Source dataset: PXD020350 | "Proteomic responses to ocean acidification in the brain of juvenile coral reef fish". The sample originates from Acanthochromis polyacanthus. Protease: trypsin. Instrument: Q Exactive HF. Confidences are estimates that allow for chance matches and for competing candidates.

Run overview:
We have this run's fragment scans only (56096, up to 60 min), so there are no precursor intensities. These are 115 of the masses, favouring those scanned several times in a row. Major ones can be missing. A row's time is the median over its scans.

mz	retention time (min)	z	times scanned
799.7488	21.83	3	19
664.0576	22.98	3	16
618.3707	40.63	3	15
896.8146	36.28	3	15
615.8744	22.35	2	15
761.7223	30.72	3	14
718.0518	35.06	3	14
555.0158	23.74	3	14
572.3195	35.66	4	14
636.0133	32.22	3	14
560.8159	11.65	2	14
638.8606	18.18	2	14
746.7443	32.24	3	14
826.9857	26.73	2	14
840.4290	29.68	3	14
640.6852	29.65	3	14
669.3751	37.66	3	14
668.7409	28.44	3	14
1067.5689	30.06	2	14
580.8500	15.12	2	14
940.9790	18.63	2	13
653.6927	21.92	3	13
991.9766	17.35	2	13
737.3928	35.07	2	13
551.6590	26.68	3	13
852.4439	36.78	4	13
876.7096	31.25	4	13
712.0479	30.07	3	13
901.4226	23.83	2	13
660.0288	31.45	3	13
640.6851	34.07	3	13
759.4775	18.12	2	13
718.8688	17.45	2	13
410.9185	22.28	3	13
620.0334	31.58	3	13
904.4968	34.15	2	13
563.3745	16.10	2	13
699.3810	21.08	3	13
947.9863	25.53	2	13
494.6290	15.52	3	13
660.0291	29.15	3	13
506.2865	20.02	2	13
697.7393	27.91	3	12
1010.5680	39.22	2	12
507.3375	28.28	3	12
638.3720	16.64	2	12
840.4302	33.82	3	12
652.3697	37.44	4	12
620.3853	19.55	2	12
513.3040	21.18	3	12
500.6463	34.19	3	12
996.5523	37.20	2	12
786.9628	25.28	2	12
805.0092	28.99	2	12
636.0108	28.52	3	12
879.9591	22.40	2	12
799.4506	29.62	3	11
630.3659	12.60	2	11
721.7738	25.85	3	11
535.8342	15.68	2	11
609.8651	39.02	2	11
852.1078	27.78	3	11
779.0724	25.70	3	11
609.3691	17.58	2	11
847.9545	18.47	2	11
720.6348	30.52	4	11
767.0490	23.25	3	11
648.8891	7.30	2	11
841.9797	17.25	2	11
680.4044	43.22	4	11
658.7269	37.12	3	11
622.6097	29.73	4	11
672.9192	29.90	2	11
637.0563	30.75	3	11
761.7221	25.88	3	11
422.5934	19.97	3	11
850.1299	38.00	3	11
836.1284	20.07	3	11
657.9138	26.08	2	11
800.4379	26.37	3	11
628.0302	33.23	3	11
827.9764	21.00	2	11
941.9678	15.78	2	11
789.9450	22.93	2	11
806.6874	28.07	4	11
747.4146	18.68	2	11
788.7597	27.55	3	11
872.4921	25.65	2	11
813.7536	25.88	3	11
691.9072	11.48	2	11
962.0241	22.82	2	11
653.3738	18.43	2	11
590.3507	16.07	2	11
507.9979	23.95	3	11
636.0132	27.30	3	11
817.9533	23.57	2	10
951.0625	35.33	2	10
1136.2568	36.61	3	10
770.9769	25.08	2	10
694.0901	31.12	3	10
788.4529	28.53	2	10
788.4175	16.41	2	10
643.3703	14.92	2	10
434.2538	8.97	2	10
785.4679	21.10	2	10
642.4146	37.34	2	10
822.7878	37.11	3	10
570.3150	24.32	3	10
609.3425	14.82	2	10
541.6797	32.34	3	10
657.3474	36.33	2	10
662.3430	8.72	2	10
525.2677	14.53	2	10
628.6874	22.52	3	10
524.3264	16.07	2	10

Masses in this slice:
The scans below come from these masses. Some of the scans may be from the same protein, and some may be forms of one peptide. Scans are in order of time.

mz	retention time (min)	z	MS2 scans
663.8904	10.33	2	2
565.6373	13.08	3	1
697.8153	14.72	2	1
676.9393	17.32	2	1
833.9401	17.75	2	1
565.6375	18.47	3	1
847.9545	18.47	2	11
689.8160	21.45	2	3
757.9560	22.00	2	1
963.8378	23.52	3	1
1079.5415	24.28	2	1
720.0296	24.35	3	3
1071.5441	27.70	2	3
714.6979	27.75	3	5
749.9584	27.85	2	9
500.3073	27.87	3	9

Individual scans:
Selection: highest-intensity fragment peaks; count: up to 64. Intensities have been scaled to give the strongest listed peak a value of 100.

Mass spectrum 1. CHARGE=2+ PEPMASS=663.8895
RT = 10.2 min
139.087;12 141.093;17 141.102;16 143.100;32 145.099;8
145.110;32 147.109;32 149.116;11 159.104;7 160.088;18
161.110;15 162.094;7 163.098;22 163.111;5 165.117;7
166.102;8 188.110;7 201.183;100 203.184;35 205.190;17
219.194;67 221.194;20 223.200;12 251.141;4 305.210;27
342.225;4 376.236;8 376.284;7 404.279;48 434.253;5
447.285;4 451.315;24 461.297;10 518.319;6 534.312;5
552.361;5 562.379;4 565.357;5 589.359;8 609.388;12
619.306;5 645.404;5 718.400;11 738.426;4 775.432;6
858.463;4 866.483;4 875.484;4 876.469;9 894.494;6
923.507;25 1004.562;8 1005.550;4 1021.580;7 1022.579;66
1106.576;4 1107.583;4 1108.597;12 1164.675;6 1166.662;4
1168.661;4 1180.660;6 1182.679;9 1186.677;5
Fragment annotation:
b1: 404.279
intact tag: 305.210
y7: 923.507
y1: 451.315
y3: 609.388
b5: 718.400
b2: 461.297
b7: 876.469
b4: 589.359
a1: 376.284
b3: 518.319
y2: 552.361
y6: 866.483
b7-H2O: 858.463
y4: 738.426
Putative peptide: (itraq8)-VGGAEGTK(itraq8)
Assignment confidence: high, 90%
Protein: SH3 domain containing GRB2 like 2a, endophilin A1 (A0A3Q1FXW0)

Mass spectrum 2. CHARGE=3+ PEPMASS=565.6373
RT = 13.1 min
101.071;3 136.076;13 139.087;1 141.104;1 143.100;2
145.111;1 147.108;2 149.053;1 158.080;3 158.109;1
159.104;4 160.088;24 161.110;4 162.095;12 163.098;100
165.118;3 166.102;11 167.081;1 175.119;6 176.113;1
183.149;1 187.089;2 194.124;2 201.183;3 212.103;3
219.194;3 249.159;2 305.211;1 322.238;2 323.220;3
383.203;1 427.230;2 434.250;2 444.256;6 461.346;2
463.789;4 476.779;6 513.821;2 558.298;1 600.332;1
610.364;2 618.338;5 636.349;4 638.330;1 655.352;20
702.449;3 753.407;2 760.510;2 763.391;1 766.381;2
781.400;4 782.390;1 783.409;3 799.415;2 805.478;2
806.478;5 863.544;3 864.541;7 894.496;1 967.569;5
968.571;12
Fragment annotation:
y6: 655.352
imm(Y): 136.076
y1: 175.119
y4: 444.256
b3-H2O: 618.338
b4-H2O: 781.400
b3: 636.349
y7: 783.409
imm(Q): 101.071
b4: 799.415
y7-NH3: 766.381
y4-NH3: 427.230
y5: 558.298
intact tag: 305.211
y7-H2O++: 383.203
y6-NH3: 638.330
Putative peptide: (itraq8)-TTEYLQPNPATR
Assignment confidence: very high, 99%
Protein: SH3 domain containing GRB2 like 2a, endophilin A1 (A0A3Q1FXW0)

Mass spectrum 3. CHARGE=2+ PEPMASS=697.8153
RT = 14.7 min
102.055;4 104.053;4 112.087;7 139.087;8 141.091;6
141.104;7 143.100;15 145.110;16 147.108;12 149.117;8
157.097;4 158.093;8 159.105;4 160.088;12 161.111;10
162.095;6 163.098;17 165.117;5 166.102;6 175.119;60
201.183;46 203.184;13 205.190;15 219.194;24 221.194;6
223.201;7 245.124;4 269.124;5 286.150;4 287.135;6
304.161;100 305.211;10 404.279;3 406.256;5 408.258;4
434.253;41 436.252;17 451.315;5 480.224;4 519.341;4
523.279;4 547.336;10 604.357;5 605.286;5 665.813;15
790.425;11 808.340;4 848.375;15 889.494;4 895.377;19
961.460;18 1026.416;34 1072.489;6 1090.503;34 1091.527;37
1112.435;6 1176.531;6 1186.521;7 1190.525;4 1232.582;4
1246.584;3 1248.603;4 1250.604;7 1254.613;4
Fragment annotation:
y1: 175.119
y8-CH4SO: 895.377
b1: 436.252
parent-CH4SO++: 665.813
intact tag: 305.211
y1-NH3: 158.093
imm(R-NH3): 112.087
y7-CH4SO: 808.340
imm(M): 104.053
y4: 480.224
y2-NH3: 245.124
b2: 523.279
a1: 408.258
Putative peptide: (itraq8)-MSM(ox)MNSMSR
Assignment confidence: low, 50%
Could also be: (itraq8)-MSMM(ox)NSMSR (low, 40%)
Protein: SH3 domain containing GRB2 like 2a, endophilin A1 (A0A3Q1FXW0)
Apparently also in the isolation window: (itraq8)-ELGGEVSDER (2+), giving y2 304.161, b2 547.336, b3 604.357, y5 605.286, b5 790.425, y8 848.375, b6 889.494, y9 961.460

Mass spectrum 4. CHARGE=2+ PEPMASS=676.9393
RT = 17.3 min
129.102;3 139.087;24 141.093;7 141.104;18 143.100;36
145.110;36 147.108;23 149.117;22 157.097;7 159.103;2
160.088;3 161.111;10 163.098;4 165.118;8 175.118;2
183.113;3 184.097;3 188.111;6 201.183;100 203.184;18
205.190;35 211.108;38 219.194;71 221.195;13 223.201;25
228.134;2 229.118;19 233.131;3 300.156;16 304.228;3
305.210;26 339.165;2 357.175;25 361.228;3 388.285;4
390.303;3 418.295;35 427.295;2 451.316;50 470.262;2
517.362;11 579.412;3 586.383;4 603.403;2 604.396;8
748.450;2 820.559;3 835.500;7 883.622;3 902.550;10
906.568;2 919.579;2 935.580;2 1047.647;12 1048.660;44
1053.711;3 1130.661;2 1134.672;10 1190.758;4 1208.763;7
Fragment annotation:
y1: 451.316
b2-H2O: 211.108
intact tag: 305.210
b4: 357.175
b2: 229.118
b3: 300.156
b6: 902.550
y2: 883.622
y4: 1053.711
b5: 470.262
b4-H2O: 339.165
Putative peptide: (ac)-SVAGLK(itraq8)K(itraq8)
Assignment confidence: very high, 98%
Protein: SH3 domain containing GRB2 like 2a, endophilin A1 (A0A3Q1FXW0)

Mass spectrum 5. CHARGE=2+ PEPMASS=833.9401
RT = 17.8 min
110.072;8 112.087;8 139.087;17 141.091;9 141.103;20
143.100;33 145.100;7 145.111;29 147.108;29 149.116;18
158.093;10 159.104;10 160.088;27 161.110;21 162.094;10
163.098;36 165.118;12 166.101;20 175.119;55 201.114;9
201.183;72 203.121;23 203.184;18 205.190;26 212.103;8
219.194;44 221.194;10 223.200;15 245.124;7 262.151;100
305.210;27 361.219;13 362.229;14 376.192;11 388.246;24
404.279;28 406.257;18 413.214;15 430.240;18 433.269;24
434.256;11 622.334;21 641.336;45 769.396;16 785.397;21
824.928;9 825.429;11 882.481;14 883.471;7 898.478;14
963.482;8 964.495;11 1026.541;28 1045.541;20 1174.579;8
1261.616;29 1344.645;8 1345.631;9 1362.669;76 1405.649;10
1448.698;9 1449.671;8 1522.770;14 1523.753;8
Fragment annotation:
y2: 262.151
y1: 175.119
y6: 641.336
y11: 1261.616
b6: 1026.541
intact tag: 305.210
b4: 785.397
b3: 622.334
y9: 1045.541
b1: 406.257
y4: 430.240
y7: 769.396
y4-NH3: 413.214
b5: 898.478
y8: 882.481
parent-NH3++: 825.429
y7-H2O++: 376.192
y1-NH3: 158.093
parent-H2O++: 824.928
imm(R-NH3): 112.087
y10: 1174.579
y2-NH3: 245.124
Putative peptide: (itraq8)-TSEYLQPNPASR
Assignment confidence: very high, 99%
Protein: a variant or close relative of SH3 domain containing GRB2 like 2a, endophilin A1 (A0A3Q1FXW0)

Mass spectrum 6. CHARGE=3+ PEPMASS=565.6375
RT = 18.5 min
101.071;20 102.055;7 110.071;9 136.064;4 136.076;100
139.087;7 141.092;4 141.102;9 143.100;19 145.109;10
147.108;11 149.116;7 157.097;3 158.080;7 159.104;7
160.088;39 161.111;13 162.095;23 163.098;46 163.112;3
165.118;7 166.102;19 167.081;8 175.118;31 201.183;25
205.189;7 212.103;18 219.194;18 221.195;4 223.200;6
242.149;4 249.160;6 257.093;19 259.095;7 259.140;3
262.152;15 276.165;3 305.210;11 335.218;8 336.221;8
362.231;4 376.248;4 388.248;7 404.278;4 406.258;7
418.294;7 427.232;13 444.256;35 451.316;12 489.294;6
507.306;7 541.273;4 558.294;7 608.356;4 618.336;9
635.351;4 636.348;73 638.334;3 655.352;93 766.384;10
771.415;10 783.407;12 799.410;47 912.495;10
Same precursor as scan 2, but 5 min later. The peaks in common include that scan's b3, b4, y1, y4, y5, y6 and y7.
Fragment annotation:
imm(Y): 136.076
y6: 655.352
b3: 636.348
b4: 799.410
y4: 444.256
y1: 175.118
imm(Q): 101.071
PN internal: 212.103
y4-NH3: 427.232
y7: 783.407
intact tag: 305.210
a4: 771.415
y7-NH3: 766.384
b5: 912.495
b3-H2O: 618.336
y5: 558.294
imm(E): 102.055
b1: 406.258
b2: 507.306
b2-H2O: 489.294
a3: 608.356
LQ internal: 242.149
y5-NH3: 541.273
y2-NH3: 259.140
y2: 276.165
Putative peptide: (itraq8)-TTEYLQPNPATR
Assignment confidence: very high, 99%
Protein: SH3 domain containing GRB2 like 2a, endophilin A1 (A0A3Q1FXW0)

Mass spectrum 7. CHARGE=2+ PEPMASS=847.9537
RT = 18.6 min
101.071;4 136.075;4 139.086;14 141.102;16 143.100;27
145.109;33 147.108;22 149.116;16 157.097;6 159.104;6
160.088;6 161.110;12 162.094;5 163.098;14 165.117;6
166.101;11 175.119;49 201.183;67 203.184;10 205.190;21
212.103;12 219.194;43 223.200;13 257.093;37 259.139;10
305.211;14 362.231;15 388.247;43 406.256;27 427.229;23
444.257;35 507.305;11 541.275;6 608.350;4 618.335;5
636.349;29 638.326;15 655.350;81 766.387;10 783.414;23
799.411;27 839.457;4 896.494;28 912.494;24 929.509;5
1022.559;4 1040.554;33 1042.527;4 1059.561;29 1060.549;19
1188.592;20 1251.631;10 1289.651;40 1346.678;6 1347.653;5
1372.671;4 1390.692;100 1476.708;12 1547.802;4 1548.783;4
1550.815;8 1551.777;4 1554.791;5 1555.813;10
The same neutral mass as scan 6, at another charge and at about the same time. Shared peaks include that scan's b2, b3, b4, b5, y1, y4, y6 and y7.
Fragment annotation:
y6: 655.350
y1: 175.119
y11: 1289.651
y4: 444.257
b6: 1040.554
b3: 636.349
y9: 1059.561
y8: 896.494
b1: 406.256
b4: 799.411
b5: 912.494
y4-NH3: 427.229
y7: 783.414
y10: 1188.592
y6-NH3: 638.326
intact tag: 305.211
PN internal: 212.103
b2: 507.305
y7-NH3: 766.387
b8: 1251.631
y2-NH3: 259.139
y5-NH3: 541.275
b3-H2O: 618.335
y9-NH3: 1042.527
a3: 608.350
b6-H2O: 1022.559
imm(Q): 101.071
imm(Y): 136.075
Putative peptide: (itraq8)-TTEYLQPNPATR
Assignment confidence: very high, 99%
Protein: SH3 domain containing GRB2 like 2a, endophilin A1 (A0A3Q1FXW0)

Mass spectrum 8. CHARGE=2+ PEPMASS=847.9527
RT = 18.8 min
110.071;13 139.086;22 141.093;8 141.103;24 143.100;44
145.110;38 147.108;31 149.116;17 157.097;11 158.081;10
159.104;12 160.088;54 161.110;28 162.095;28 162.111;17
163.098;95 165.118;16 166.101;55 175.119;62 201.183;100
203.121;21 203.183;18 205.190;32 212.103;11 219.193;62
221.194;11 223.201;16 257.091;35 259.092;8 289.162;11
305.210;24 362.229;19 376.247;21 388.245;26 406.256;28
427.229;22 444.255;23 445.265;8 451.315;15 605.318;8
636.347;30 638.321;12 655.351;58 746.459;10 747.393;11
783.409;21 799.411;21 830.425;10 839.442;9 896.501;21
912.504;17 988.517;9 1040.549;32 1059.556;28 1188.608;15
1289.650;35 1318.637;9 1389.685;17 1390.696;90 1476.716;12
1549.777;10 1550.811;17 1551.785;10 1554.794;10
Same neutral mass as scan 6, at another charge and at about the same time. Shared peaks include scan 6's b1, b3, b4, b5, y1, y4, y6 and y7.
Fragment annotation:
y1: 175.119
y6: 655.351
y11: 1289.650
b6: 1040.549
b3: 636.347
y9: 1059.556
b1: 406.256
intact tag: 305.210
y4: 444.255
y4-NH3: 427.229
b4: 799.411
y7: 783.409
y8: 896.501
b5: 912.504
y10: 1188.608
y6-NH3: 638.321
parent-NH3++: 839.442
Putative peptide: (itraq8)-TTEYLQPNPATR
Assignment confidence: very high, 99%
Protein: SH3 domain containing GRB2 like 2a, endophilin A1 (A0A3Q1FXW0)

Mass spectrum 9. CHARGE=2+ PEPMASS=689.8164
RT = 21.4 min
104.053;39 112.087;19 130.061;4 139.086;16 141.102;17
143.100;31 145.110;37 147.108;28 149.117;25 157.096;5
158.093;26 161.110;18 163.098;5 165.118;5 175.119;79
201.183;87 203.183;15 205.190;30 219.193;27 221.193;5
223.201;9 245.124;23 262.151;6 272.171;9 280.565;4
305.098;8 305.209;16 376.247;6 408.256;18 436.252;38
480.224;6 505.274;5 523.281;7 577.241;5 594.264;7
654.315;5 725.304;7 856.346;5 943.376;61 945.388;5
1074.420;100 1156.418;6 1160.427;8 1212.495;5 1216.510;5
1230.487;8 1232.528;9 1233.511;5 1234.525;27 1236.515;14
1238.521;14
Fragment annotation:
y1: 175.119
y8: 943.376
imm(M): 104.053
b1: 436.252
y1-NH3: 158.093
y2-NH3: 245.124
imm(R-NH3): 112.087
a1: 408.256
y6: 725.304
y5: 594.264
b2: 523.281
y4: 480.224
y2: 262.151
y7: 856.346
y5-NH3: 577.241
b2-H2O: 505.274
Putative peptide: (itraq8)-MSMMNSMSR
Assignment confidence: very high, 99%
Protein: SH3 domain containing GRB2 like 2a, endophilin A1 (A0A3Q1FXW0)

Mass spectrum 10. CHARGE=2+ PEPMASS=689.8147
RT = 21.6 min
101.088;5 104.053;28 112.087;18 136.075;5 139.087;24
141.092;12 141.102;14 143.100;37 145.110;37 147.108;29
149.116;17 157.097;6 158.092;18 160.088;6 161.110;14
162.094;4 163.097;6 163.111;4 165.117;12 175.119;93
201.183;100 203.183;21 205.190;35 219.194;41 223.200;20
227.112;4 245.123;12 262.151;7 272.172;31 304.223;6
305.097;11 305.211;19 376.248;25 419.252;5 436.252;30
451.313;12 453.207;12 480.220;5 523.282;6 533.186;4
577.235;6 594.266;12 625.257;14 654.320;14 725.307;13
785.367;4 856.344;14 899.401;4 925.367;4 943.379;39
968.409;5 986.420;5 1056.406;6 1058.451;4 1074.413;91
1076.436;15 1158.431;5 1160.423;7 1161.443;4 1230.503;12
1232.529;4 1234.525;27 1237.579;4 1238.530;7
Same precursor as scan 9 and at about the same time. Shared peaks include scan 9's b2, y1, y2, y4, y5, y6, y7 and y8.
Fragment annotation:
y1: 175.119
y8: 943.379
b1: 436.252
imm(M): 104.053
intact tag: 305.211
y1-NH3: 158.092
imm(R-NH3): 112.087
y7: 856.344
b3: 654.320
y6: 725.307
y2-NH3: 245.123
y5: 594.266
y2: 262.151
y5-NH3: 577.235
b2: 523.282
y4: 480.220
b5: 899.401
b4: 785.367
y8-H2O: 925.367
Putative peptide: (itraq8)-MSMMNSMSR
Assignment confidence: very high, 99%
Protein: SH3 domain containing GRB2 like 2a, endophilin A1 (A0A3Q1FXW0)

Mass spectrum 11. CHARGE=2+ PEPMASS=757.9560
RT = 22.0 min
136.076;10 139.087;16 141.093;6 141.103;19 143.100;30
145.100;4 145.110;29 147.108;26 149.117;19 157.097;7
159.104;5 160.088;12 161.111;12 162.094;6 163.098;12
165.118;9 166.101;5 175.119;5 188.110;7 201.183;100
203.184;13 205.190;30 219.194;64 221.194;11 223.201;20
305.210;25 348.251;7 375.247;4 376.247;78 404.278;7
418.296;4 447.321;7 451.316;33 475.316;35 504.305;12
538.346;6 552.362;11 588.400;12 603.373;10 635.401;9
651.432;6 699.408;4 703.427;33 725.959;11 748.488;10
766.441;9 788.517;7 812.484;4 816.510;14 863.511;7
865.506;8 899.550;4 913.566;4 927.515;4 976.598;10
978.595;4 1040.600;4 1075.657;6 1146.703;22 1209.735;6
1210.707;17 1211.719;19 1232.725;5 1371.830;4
Fragment annotation:
b1: 376.247
b2: 475.316
b4: 703.427
y1: 451.316
intact tag: 305.210
b5: 816.510
b3: 588.400
y2: 552.362
parent-CH4SO++: 725.959
y4-CH4SO: 748.488
y6-CH4SO: 976.598
y3-CH4SO: 635.401
y5-CH4SO: 863.511
a2: 447.321
a1: 348.251
a5: 788.517
y7-CH4SO: 1075.657
y4: 812.484
b6-CH4SO: 899.550
y6: 1040.600
y5: 927.515
y3: 699.408
Putative peptide: (itraq8)-AVLDIM(ox)TK(itraq8)
Assignment confidence: very high, 99%
Protein: SH3 domain containing GRB2 like 2a, endophilin A1 (A0A3Q1FXW0)

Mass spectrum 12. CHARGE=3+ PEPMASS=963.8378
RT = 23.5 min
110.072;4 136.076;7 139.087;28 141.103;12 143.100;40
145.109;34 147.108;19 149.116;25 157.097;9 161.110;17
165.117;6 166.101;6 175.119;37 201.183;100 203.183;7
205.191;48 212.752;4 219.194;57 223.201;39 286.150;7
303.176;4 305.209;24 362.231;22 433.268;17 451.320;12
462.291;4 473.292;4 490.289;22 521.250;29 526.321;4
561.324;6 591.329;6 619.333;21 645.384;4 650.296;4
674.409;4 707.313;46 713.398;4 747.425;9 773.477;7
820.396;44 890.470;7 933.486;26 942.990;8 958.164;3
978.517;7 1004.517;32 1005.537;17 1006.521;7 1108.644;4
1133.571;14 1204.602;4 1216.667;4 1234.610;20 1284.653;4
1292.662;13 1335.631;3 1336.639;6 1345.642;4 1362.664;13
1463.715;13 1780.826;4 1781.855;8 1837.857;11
Fragment annotation:
y6: 707.313
y7: 820.396
y1: 175.119
y9: 1004.517
y4: 521.250
y8: 933.486
b1: 362.231
b2: 490.289
b3: 619.333
y11: 1234.610
y10: 1133.571
y13: 1463.715
y12: 1362.664
y17: 1837.857
QEK(itraq8)G internal: 747.425
b12++: 942.990
y2-NH3: 286.150
b13++: 978.517
imm(Y): 136.076
b5: 1108.644
b4++: 526.321
a2: 462.291
y5: 650.296
b8++: 713.398
y16: 1780.826
y2: 303.176
y12-NH3: 1345.642
b19-H2O++: 1284.653
Putative peptide: (itraq8)-GQEK(itraq8)GPGYTQTEAILGESMQR selected as M+1
Assignment confidence: very high, 99%
Protein: SH3 domain containing GRB2 like 2a, endophilin A1 (A0A3Q1FXW0)

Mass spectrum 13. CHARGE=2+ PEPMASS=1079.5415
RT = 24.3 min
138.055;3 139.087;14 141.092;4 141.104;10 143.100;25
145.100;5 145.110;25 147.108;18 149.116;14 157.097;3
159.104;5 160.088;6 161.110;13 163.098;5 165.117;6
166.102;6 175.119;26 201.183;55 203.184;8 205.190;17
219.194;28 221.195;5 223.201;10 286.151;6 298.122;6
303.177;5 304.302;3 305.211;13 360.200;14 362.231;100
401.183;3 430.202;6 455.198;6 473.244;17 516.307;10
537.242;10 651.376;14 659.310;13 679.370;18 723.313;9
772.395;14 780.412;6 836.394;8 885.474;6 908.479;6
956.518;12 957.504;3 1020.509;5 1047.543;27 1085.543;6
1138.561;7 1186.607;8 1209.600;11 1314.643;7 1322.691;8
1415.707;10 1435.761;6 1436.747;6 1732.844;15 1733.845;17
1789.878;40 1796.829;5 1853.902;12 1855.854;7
Fragment annotation:
b1: 362.231
parent-CH4SO++: 1047.543
y1: 175.119
b4: 679.370
y16-CH4SO iso1: 1733.845
y4-CH4SO: 473.244
y16-CH4SO: 1732.844
a4: 651.376
y7-CH4SO: 772.395
intact tag: 305.211
y6-CH4SO: 659.310
y9-CH4SO: 956.518
b9: 1209.600
y4: 537.242
b3: 516.307
y13-CH4SO: 1415.707
y6: 723.313
b10: 1322.691
y11-CH4SO: 1186.607
y7: 836.394
b8: 1138.561
b5: 780.412
y2-NH3: 286.151
y8-CH4SO: 885.474
b11: 1435.761
b6: 908.479
y9: 1020.509
y16: 1796.829
y2: 303.177
Putative peptide: (itraq8)-GPGYTQTEAILGESM(ox)QR
Assignment confidence: very high, 99%
Protein: SH3 domain containing GRB2 like 2a, endophilin A1 (A0A3Q1FXW0)

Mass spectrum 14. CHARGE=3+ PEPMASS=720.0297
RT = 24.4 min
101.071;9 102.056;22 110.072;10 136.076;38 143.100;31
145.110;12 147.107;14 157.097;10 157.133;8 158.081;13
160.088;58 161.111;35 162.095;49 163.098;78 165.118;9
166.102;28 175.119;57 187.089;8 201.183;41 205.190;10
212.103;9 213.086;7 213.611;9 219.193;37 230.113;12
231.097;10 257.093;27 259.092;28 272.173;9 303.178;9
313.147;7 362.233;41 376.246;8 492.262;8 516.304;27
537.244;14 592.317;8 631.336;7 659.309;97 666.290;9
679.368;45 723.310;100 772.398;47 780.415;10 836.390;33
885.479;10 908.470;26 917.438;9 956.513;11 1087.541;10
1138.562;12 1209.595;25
Same neutral mass as scan 13, at another charge and at about the same time. Shared peaks include scan 13's b6, b8, b9, y1, y2, y4, y6 and y7.
Fragment annotation:
y6: 723.310
y6-CH4SO: 659.309
y1: 175.119
y7-CH4SO: 772.398
b4: 679.368
b1: 362.233
imm(Y): 136.076
y7: 836.390
b3: 516.304
b6: 908.470
b9: 1209.595
imm(E): 102.056
y4: 537.244
b8: 1138.562
y9-CH4SO: 956.513
b5: 780.415
y8-CH4SO: 885.479
y5: 666.290
y2: 303.178
imm(Q): 101.071
Putative peptide: (itraq8)-GPGYTQTEAILGESM(ox)QR
Assignment confidence: very high, 99%
Protein: SH3 domain containing GRB2 like 2a, endophilin A1 (A0A3Q1FXW0)

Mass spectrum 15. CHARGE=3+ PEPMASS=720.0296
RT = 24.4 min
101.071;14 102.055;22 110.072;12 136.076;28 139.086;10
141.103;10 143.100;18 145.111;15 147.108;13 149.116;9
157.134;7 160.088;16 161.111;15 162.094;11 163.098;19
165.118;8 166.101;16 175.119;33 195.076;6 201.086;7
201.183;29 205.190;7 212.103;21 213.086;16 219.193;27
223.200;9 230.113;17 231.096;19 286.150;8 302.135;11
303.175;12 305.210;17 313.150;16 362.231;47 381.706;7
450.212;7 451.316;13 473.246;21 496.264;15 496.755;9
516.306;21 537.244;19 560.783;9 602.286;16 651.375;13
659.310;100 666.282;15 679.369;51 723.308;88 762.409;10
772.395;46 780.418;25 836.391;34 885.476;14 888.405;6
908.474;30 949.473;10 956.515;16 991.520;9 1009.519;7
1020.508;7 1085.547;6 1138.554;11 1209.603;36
Same precursor as scan 14 and at about the same time. Recurring here: scan 14's b8, b9, y1, y2, y4, y5, y6 and y7.
Fragment annotation:
y6-CH4SO: 659.310
y6: 723.308
b4: 679.369
b1: 362.231
y7-CH4SO: 772.395
b9: 1209.603
y7: 836.391
y1: 175.119
b6: 908.474
imm(Y): 136.076
b5: 780.418
imm(E): 102.055
b3: 516.306
TQ-H2O internal: 212.103
y4-CH4SO: 473.246
y4: 537.244
TE internal: 231.096
intact tag: 305.210
TQ internal: 230.113
TE-H2O internal: 213.086
y5-CH4SO: 602.286
y9-CH4SO: 956.515
y5: 666.282
y8-CH4SO: 885.476
imm(Q): 101.071
a4: 651.375
y2: 303.175
TEA internal: 302.135
b8: 1138.554
b5-H2O: 762.409
y8: 949.473
b7-H2O: 991.520
y2-NH3: 286.150
EA internal: 201.086
y9: 1020.508
y3: 450.212
b7: 1009.519
y10-CH4SO: 1085.547
Putative peptide: (itraq8)-GPGYTQTEAILGESM(ox)QR
Assignment confidence: very high, 99%
Protein: SH3 domain containing GRB2 like 2a, endophilin A1 (A0A3Q1FXW0)

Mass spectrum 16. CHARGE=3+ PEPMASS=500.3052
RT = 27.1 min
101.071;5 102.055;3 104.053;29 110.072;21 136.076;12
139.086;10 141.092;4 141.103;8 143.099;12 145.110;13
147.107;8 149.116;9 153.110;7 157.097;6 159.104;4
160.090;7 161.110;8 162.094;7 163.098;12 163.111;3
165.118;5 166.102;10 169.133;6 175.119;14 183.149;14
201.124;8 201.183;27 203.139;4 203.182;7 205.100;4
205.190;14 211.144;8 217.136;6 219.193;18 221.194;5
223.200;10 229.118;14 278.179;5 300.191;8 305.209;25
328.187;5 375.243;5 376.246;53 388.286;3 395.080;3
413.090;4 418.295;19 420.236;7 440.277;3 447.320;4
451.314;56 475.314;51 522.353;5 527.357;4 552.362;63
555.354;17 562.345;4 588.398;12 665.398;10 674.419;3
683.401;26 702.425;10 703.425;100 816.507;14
Against scan 11, the neutral mass is about 16.00 Da lighter. Shared peaks include scan 11's b1, b2, b3, b4, b5, y1 and y2. Moved by the same mass: that scan's y3 to 683.401.
Fragment annotation:
b4: 703.425
y2: 552.362
y1: 451.314
b1: 376.246
b2: 475.314
imm(M): 104.053
y3: 683.401
intact tag: 305.209
LD internal: 229.118
b5: 816.507
b3: 588.398
y3-H2O: 665.398
LD-CO internal: 201.124
VLD internal: 328.187
a2: 447.320
Putative peptide: (itraq8)-AVLDIMTK(itraq8)
Assignment confidence: high, 90%
Protein: SH3 domain containing GRB2 like 2a, endophilin A1 (A0A3Q1FXW0)

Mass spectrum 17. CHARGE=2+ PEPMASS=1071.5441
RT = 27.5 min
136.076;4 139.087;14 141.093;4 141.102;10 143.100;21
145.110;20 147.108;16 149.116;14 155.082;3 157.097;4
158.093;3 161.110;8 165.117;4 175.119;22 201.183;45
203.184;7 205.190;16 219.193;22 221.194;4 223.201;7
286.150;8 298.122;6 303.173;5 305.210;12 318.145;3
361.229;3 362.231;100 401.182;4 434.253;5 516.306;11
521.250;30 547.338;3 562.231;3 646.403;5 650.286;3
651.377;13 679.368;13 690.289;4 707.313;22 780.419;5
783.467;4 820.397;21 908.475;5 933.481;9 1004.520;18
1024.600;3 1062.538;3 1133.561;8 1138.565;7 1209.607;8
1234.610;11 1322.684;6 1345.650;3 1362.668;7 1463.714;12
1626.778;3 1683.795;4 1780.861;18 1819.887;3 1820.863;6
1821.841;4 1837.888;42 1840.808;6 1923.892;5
Against scan 15, this peptide measures about 15.99 Da lighter. Recurring here: that scan's b3, b4, b5, b6, b8, b9, y1 and y2. Moved by the same mass: scan 15's y4 to 521.250, y5 to 650.286, y6 to 707.313, y7 to 820.397, y8 to 933.481.
Fragment annotation:
b1: 362.231
y4: 521.250
y1: 175.119
y6: 707.313
y7: 820.397
y16: 1780.861
y9: 1004.520
a4: 651.377
b4: 679.368
y13: 1463.714
intact tag: 305.210
y11: 1234.610
b3: 516.306
y8: 933.481
b9: 1209.607
y2-NH3: 286.150
y10: 1133.561
y12: 1362.668
b8: 1138.565
b10: 1322.684
b6: 908.475
b5: 780.419
y2: 303.173
y15: 1683.795
imm(Y): 136.076
y6-NH3: 690.289
PG internal: 155.082
y5: 650.286
y1-NH3: 158.093
PGY internal: 318.145
parent-H2O++: 1062.538
y12-NH3: 1345.650
y14: 1626.778
Putative peptide: (itraq8)-GPGYTQTEAILGESMQR
Assignment confidence: very high, 99%
Protein: SH3 domain containing GRB2 like 2a, endophilin A1 (A0A3Q1FXW0)

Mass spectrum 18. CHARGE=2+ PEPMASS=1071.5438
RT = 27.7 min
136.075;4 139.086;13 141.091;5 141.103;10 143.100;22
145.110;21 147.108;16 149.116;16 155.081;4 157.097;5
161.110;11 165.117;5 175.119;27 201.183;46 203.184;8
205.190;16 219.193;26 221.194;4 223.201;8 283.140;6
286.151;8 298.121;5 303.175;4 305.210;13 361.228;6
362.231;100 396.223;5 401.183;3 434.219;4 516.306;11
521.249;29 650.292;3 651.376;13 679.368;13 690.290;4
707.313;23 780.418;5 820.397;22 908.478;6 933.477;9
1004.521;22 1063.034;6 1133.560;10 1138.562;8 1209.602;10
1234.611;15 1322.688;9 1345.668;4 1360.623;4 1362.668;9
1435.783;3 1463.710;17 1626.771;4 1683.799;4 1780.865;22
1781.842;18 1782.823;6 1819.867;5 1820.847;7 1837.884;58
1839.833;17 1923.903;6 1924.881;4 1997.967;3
Same precursor as scan 17 and at about the same time. Shared peaks include that scan's y9, y10, y11, y12, y13, y14, y15 and y16.
Fragment annotation:
b1: 362.231
y4: 521.249
y1: 175.119
y6: 707.313
y9: 1004.521
y16: 1780.865
y7: 820.397
y13: 1463.710
y11: 1234.611
b4: 679.368
intact tag: 305.210
a4: 651.376
b3: 516.306
b9: 1209.602
y10: 1133.560
y12: 1362.668
y8: 933.477
b10: 1322.688
y2-NH3: 286.151
b8: 1138.562
b6: 908.478
parent-NH3++: 1063.034
b5: 780.418
y15: 1683.799
y2: 303.175
PG internal: 155.081
y14: 1626.771
imm(Y): 136.075
y6-NH3: 690.290
y3: 434.219
b11: 1435.783
y5: 650.292
Putative peptide: (itraq8)-GPGYTQTEAILGESMQR
Assignment confidence: very high, 99%
Protein: SH3 domain containing GRB2 like 2a, endophilin A1 (A0A3Q1FXW0)

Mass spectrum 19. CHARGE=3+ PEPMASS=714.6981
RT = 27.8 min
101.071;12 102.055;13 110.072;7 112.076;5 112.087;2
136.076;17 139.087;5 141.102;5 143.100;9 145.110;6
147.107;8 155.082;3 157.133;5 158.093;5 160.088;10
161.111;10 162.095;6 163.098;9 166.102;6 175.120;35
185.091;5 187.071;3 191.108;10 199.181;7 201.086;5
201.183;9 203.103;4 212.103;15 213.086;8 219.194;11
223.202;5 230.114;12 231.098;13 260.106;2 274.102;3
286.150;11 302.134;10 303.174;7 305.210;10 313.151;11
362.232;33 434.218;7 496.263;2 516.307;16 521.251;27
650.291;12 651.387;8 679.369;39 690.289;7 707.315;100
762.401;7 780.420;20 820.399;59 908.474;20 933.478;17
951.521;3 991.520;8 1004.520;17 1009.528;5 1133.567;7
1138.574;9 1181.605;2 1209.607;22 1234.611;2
Same neutral mass as scan 18, at another charge and at about the same time. The peaks in common include that scan's y4, y5, y6, y7, y8, y9, y10 and y11.
Fragment annotation:
y6: 707.315
y7: 820.399
b4: 679.369
y1: 175.120
b1: 362.232
y4: 521.251
b9: 1209.607
b6: 908.474
b5: 780.420
y9: 1004.520
y8: 933.478
imm(Y): 136.076
b3: 516.307
TQ-H2O internal: 212.103
imm(E): 102.055
TE internal: 231.098
imm(Q): 101.071
y5: 650.291
TQ internal: 230.114
y2-NH3: 286.150
TEA internal: 302.134
b8: 1138.574
TE-H2O internal: 213.086
b7-H2O: 991.520
b5-H2O: 762.401
y2: 303.174
y6-NH3: 690.289
y10: 1133.567
y3: 434.218
y1-NH3: 158.093
b7: 1009.528
EA internal: 201.086
TE-CO internal: 203.103
PG internal: 155.082
GES internal: 274.102
GE internal: 187.071
y11: 1234.611
MQ internal: 260.106
imm(R-NH3): 112.087
a9: 1181.605
Putative peptide: (itraq8)-GPGYTQTEAILGESMQR
Assignment confidence: very high, 99%
Protein: SH3 domain containing GRB2 like 2a, endophilin A1 (A0A3Q1FXW0)

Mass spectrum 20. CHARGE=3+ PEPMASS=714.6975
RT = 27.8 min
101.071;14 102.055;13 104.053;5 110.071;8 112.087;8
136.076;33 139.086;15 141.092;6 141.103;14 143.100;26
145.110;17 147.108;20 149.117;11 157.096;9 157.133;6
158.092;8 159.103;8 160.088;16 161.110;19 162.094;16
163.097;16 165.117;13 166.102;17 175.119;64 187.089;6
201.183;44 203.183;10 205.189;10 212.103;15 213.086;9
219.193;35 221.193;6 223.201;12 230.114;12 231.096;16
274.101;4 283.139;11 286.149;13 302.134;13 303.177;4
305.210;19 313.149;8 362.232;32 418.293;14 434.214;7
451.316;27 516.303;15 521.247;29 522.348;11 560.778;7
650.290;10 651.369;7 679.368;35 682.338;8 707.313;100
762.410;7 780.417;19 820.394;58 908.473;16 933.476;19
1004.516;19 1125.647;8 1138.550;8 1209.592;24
Same precursor as scan 19 and at about the same time. Recurring here: that scan's y2, y3, y4, y5, y6, y7, y8 and y9.
Fragment annotation:
y6: 707.313
y1: 175.119
y7: 820.394
b4: 679.368
imm(Y): 136.076
b1: 362.232
y4: 521.247
b9: 1209.592
intact tag: 305.210
b5: 780.417
y8: 933.476
y9: 1004.516
TE internal: 231.096
b6: 908.473
TQ-H2O internal: 212.103
b3: 516.303
imm(Q): 101.071
y2-NH3: 286.149
imm(E): 102.055
TEA internal: 302.134
TQ internal: 230.114
y5: 650.290
TE-H2O internal: 213.086
imm(R-NH3): 112.087
y1-NH3: 158.092
b8: 1138.550
a4: 651.369
y3: 434.214
b5-H2O: 762.410
imm(M): 104.053
y2: 303.177
GES internal: 274.101
Putative peptide: (itraq8)-GPGYTQTEAILGESMQR
Assignment confidence: very high, 99%
Protein: SH3 domain containing GRB2 like 2a, endophilin A1 (A0A3Q1FXW0)

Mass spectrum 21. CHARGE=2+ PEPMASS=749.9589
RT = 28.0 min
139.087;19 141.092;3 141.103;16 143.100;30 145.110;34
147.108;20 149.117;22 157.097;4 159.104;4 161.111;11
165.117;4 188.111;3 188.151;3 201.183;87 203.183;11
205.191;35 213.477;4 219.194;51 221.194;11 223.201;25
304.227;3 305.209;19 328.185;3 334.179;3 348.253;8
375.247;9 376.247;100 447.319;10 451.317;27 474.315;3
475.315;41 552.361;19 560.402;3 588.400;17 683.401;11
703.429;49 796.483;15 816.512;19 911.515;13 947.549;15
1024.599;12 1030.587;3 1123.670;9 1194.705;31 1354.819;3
The same neutral mass as scan 16, at another charge. The peaks in common include scan 16's b1, b2, b3, b4, b5, y1, y2 and y3.
Fragment annotation:
b1: 376.247
b4: 703.429
b2: 475.315
y1: 451.317
intact tag: 305.209
y2: 552.361
b5: 816.512
b3: 588.400
b6: 947.549
y4: 796.483
y5: 911.515
y6: 1024.599
y3: 683.401
a2: 447.319
y7: 1123.670
a1: 348.253
b7-H2O: 1030.587
VLD internal: 328.185
a3: 560.402
Putative peptide: (itraq8)-AVLDIMTK(itraq8)
Assignment confidence: very high, 99%
Protein: SH3 domain containing GRB2 like 2a, endophilin A1 (A0A3Q1FXW0)

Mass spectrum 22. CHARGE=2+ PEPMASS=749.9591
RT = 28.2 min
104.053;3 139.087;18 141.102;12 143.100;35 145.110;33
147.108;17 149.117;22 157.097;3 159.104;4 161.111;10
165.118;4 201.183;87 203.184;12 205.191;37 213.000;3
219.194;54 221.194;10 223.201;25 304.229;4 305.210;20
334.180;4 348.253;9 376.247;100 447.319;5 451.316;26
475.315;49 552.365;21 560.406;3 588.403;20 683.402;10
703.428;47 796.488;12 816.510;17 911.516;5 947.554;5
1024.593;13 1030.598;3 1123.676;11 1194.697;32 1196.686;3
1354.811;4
The same precursor as scan 21 and at about the same time. Recurring here: that scan's b6, y1, y2, y3, y4, y5, y6 and y7.
Fragment annotation:
b1: 376.247
b2: 475.315
b4: 703.428
y1: 451.316
y2: 552.365
intact tag: 305.210
b3: 588.403
b5: 816.510
y6: 1024.593
y4: 796.488
y7: 1123.676
y3: 683.402
a1: 348.253
b6: 947.554
y5: 911.516
a2: 447.319
b7-H2O: 1030.598
imm(M): 104.053
a3: 560.406
Putative peptide: (itraq8)-AVLDIMTK(itraq8)
Assignment confidence: very high, 99%
Protein: SH3 domain containing GRB2 like 2a, endophilin A1 (A0A3Q1FXW0)

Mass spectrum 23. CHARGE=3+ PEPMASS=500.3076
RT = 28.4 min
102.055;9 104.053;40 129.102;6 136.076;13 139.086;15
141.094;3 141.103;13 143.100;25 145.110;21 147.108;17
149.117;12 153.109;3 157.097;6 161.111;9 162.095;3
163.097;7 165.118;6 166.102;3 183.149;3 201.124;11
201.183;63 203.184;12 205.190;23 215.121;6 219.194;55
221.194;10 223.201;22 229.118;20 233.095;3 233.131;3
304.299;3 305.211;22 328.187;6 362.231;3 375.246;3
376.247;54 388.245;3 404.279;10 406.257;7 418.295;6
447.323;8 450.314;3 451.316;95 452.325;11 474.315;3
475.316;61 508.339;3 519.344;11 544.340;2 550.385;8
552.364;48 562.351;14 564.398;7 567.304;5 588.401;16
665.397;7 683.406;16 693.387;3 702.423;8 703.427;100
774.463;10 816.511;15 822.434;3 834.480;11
Same neutral mass as scan 21, at another charge and at about the same time. The peaks in common include scan 21's b1, b2, b3, b4, b5, y1, y2 and y3.
Fragment annotation:
b4: 703.427
y1: 451.316
b2: 475.316
b1: 376.247
y2: 552.364
imm(M): 104.053
intact tag: 305.211
LD internal: 229.118
y3: 683.406
b3: 588.401
b5: 816.511
LD-CO internal: 201.124
a2: 447.323
y3-H2O: 665.397
VLD internal: 328.187
MT internal: 233.095
Putative peptide: (itraq8)-AVLDIMTK(itraq8)
Assignment confidence: very high, 99%
Protein: SH3 domain containing GRB2 like 2a, endophilin A1 (A0A3Q1FXW0)

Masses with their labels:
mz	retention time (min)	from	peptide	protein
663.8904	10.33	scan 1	(itraq8)-VGGAEGTK(itraq8)	SH3 domain containing GRB2 like 2a, endophilin A1 (A0A3Q1FXW0)
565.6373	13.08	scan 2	(itraq8)-TTEYLQPNPATR	SH3 domain containing GRB2 like 2a, endophilin A1 (A0A3Q1FXW0)
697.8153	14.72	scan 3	(itraq8)-MSM(ox)MNSMSR (site uncertain)	SH3 domain containing GRB2 like 2a, endophilin A1 (A0A3Q1FXW0)
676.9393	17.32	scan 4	(ac)-SVAGLK(itraq8)K(itraq8)	SH3 domain containing GRB2 like 2a, endophilin A1 (A0A3Q1FXW0)
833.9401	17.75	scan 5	(itraq8)-TSEYLQPNPASR	a variant or close relative of SH3 domain containing GRB2 like 2a, endophilin A1 (A0A3Q1FXW0)
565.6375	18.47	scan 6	(itraq8)-TTEYLQPNPATR	SH3 domain containing GRB2 like 2a, endophilin A1 (A0A3Q1FXW0)
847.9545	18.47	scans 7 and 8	(itraq8)-TTEYLQPNPATR	SH3 domain containing GRB2 like 2a, endophilin A1 (A0A3Q1FXW0)
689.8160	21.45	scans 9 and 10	(itraq8)-MSMMNSMSR	SH3 domain containing GRB2 like 2a, endophilin A1 (A0A3Q1FXW0)
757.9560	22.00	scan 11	(itraq8)-AVLDIM(ox)TK(itraq8)	SH3 domain containing GRB2 like 2a, endophilin A1 (A0A3Q1FXW0)
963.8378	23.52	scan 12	(itraq8)-GQEK(itraq8)GPGYTQTEAILGESMQR selected as M+1	SH3 domain containing GRB2 like 2a, endophilin A1 (A0A3Q1FXW0)
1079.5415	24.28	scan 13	(itraq8)-GPGYTQTEAILGESM(ox)QR	SH3 domain containing GRB2 like 2a, endophilin A1 (A0A3Q1FXW0)
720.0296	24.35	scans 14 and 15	(itraq8)-GPGYTQTEAILGESM(ox)QR	SH3 domain containing GRB2 like 2a, endophilin A1 (A0A3Q1FXW0)
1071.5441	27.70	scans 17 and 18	(itraq8)-GPGYTQTEAILGESMQR	SH3 domain containing GRB2 like 2a, endophilin A1 (A0A3Q1FXW0)
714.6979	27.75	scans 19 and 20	(itraq8)-GPGYTQTEAILGESMQR	SH3 domain containing GRB2 like 2a, endophilin A1 (A0A3Q1FXW0)
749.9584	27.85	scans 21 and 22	(itraq8)-AVLDIMTK(itraq8)	SH3 domain containing GRB2 like 2a, endophilin A1 (A0A3Q1FXW0)
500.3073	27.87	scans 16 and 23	(itraq8)-AVLDIMTK(itraq8)	SH3 domain containing GRB2 like 2a, endophilin A1 (A0A3Q1FXW0)

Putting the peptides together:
- Scans 1, 2, 3, 4, 5, 6, 7, 8, 9, 10, 11, 12, 13, 14, 15, 16, 17, 18, 19, 20, 21, 22 and 23: 8 peptides of SH3 domain containing GRB2 like 2a, endophilin A1 (A0A3Q1FXW0) or of its close relatives.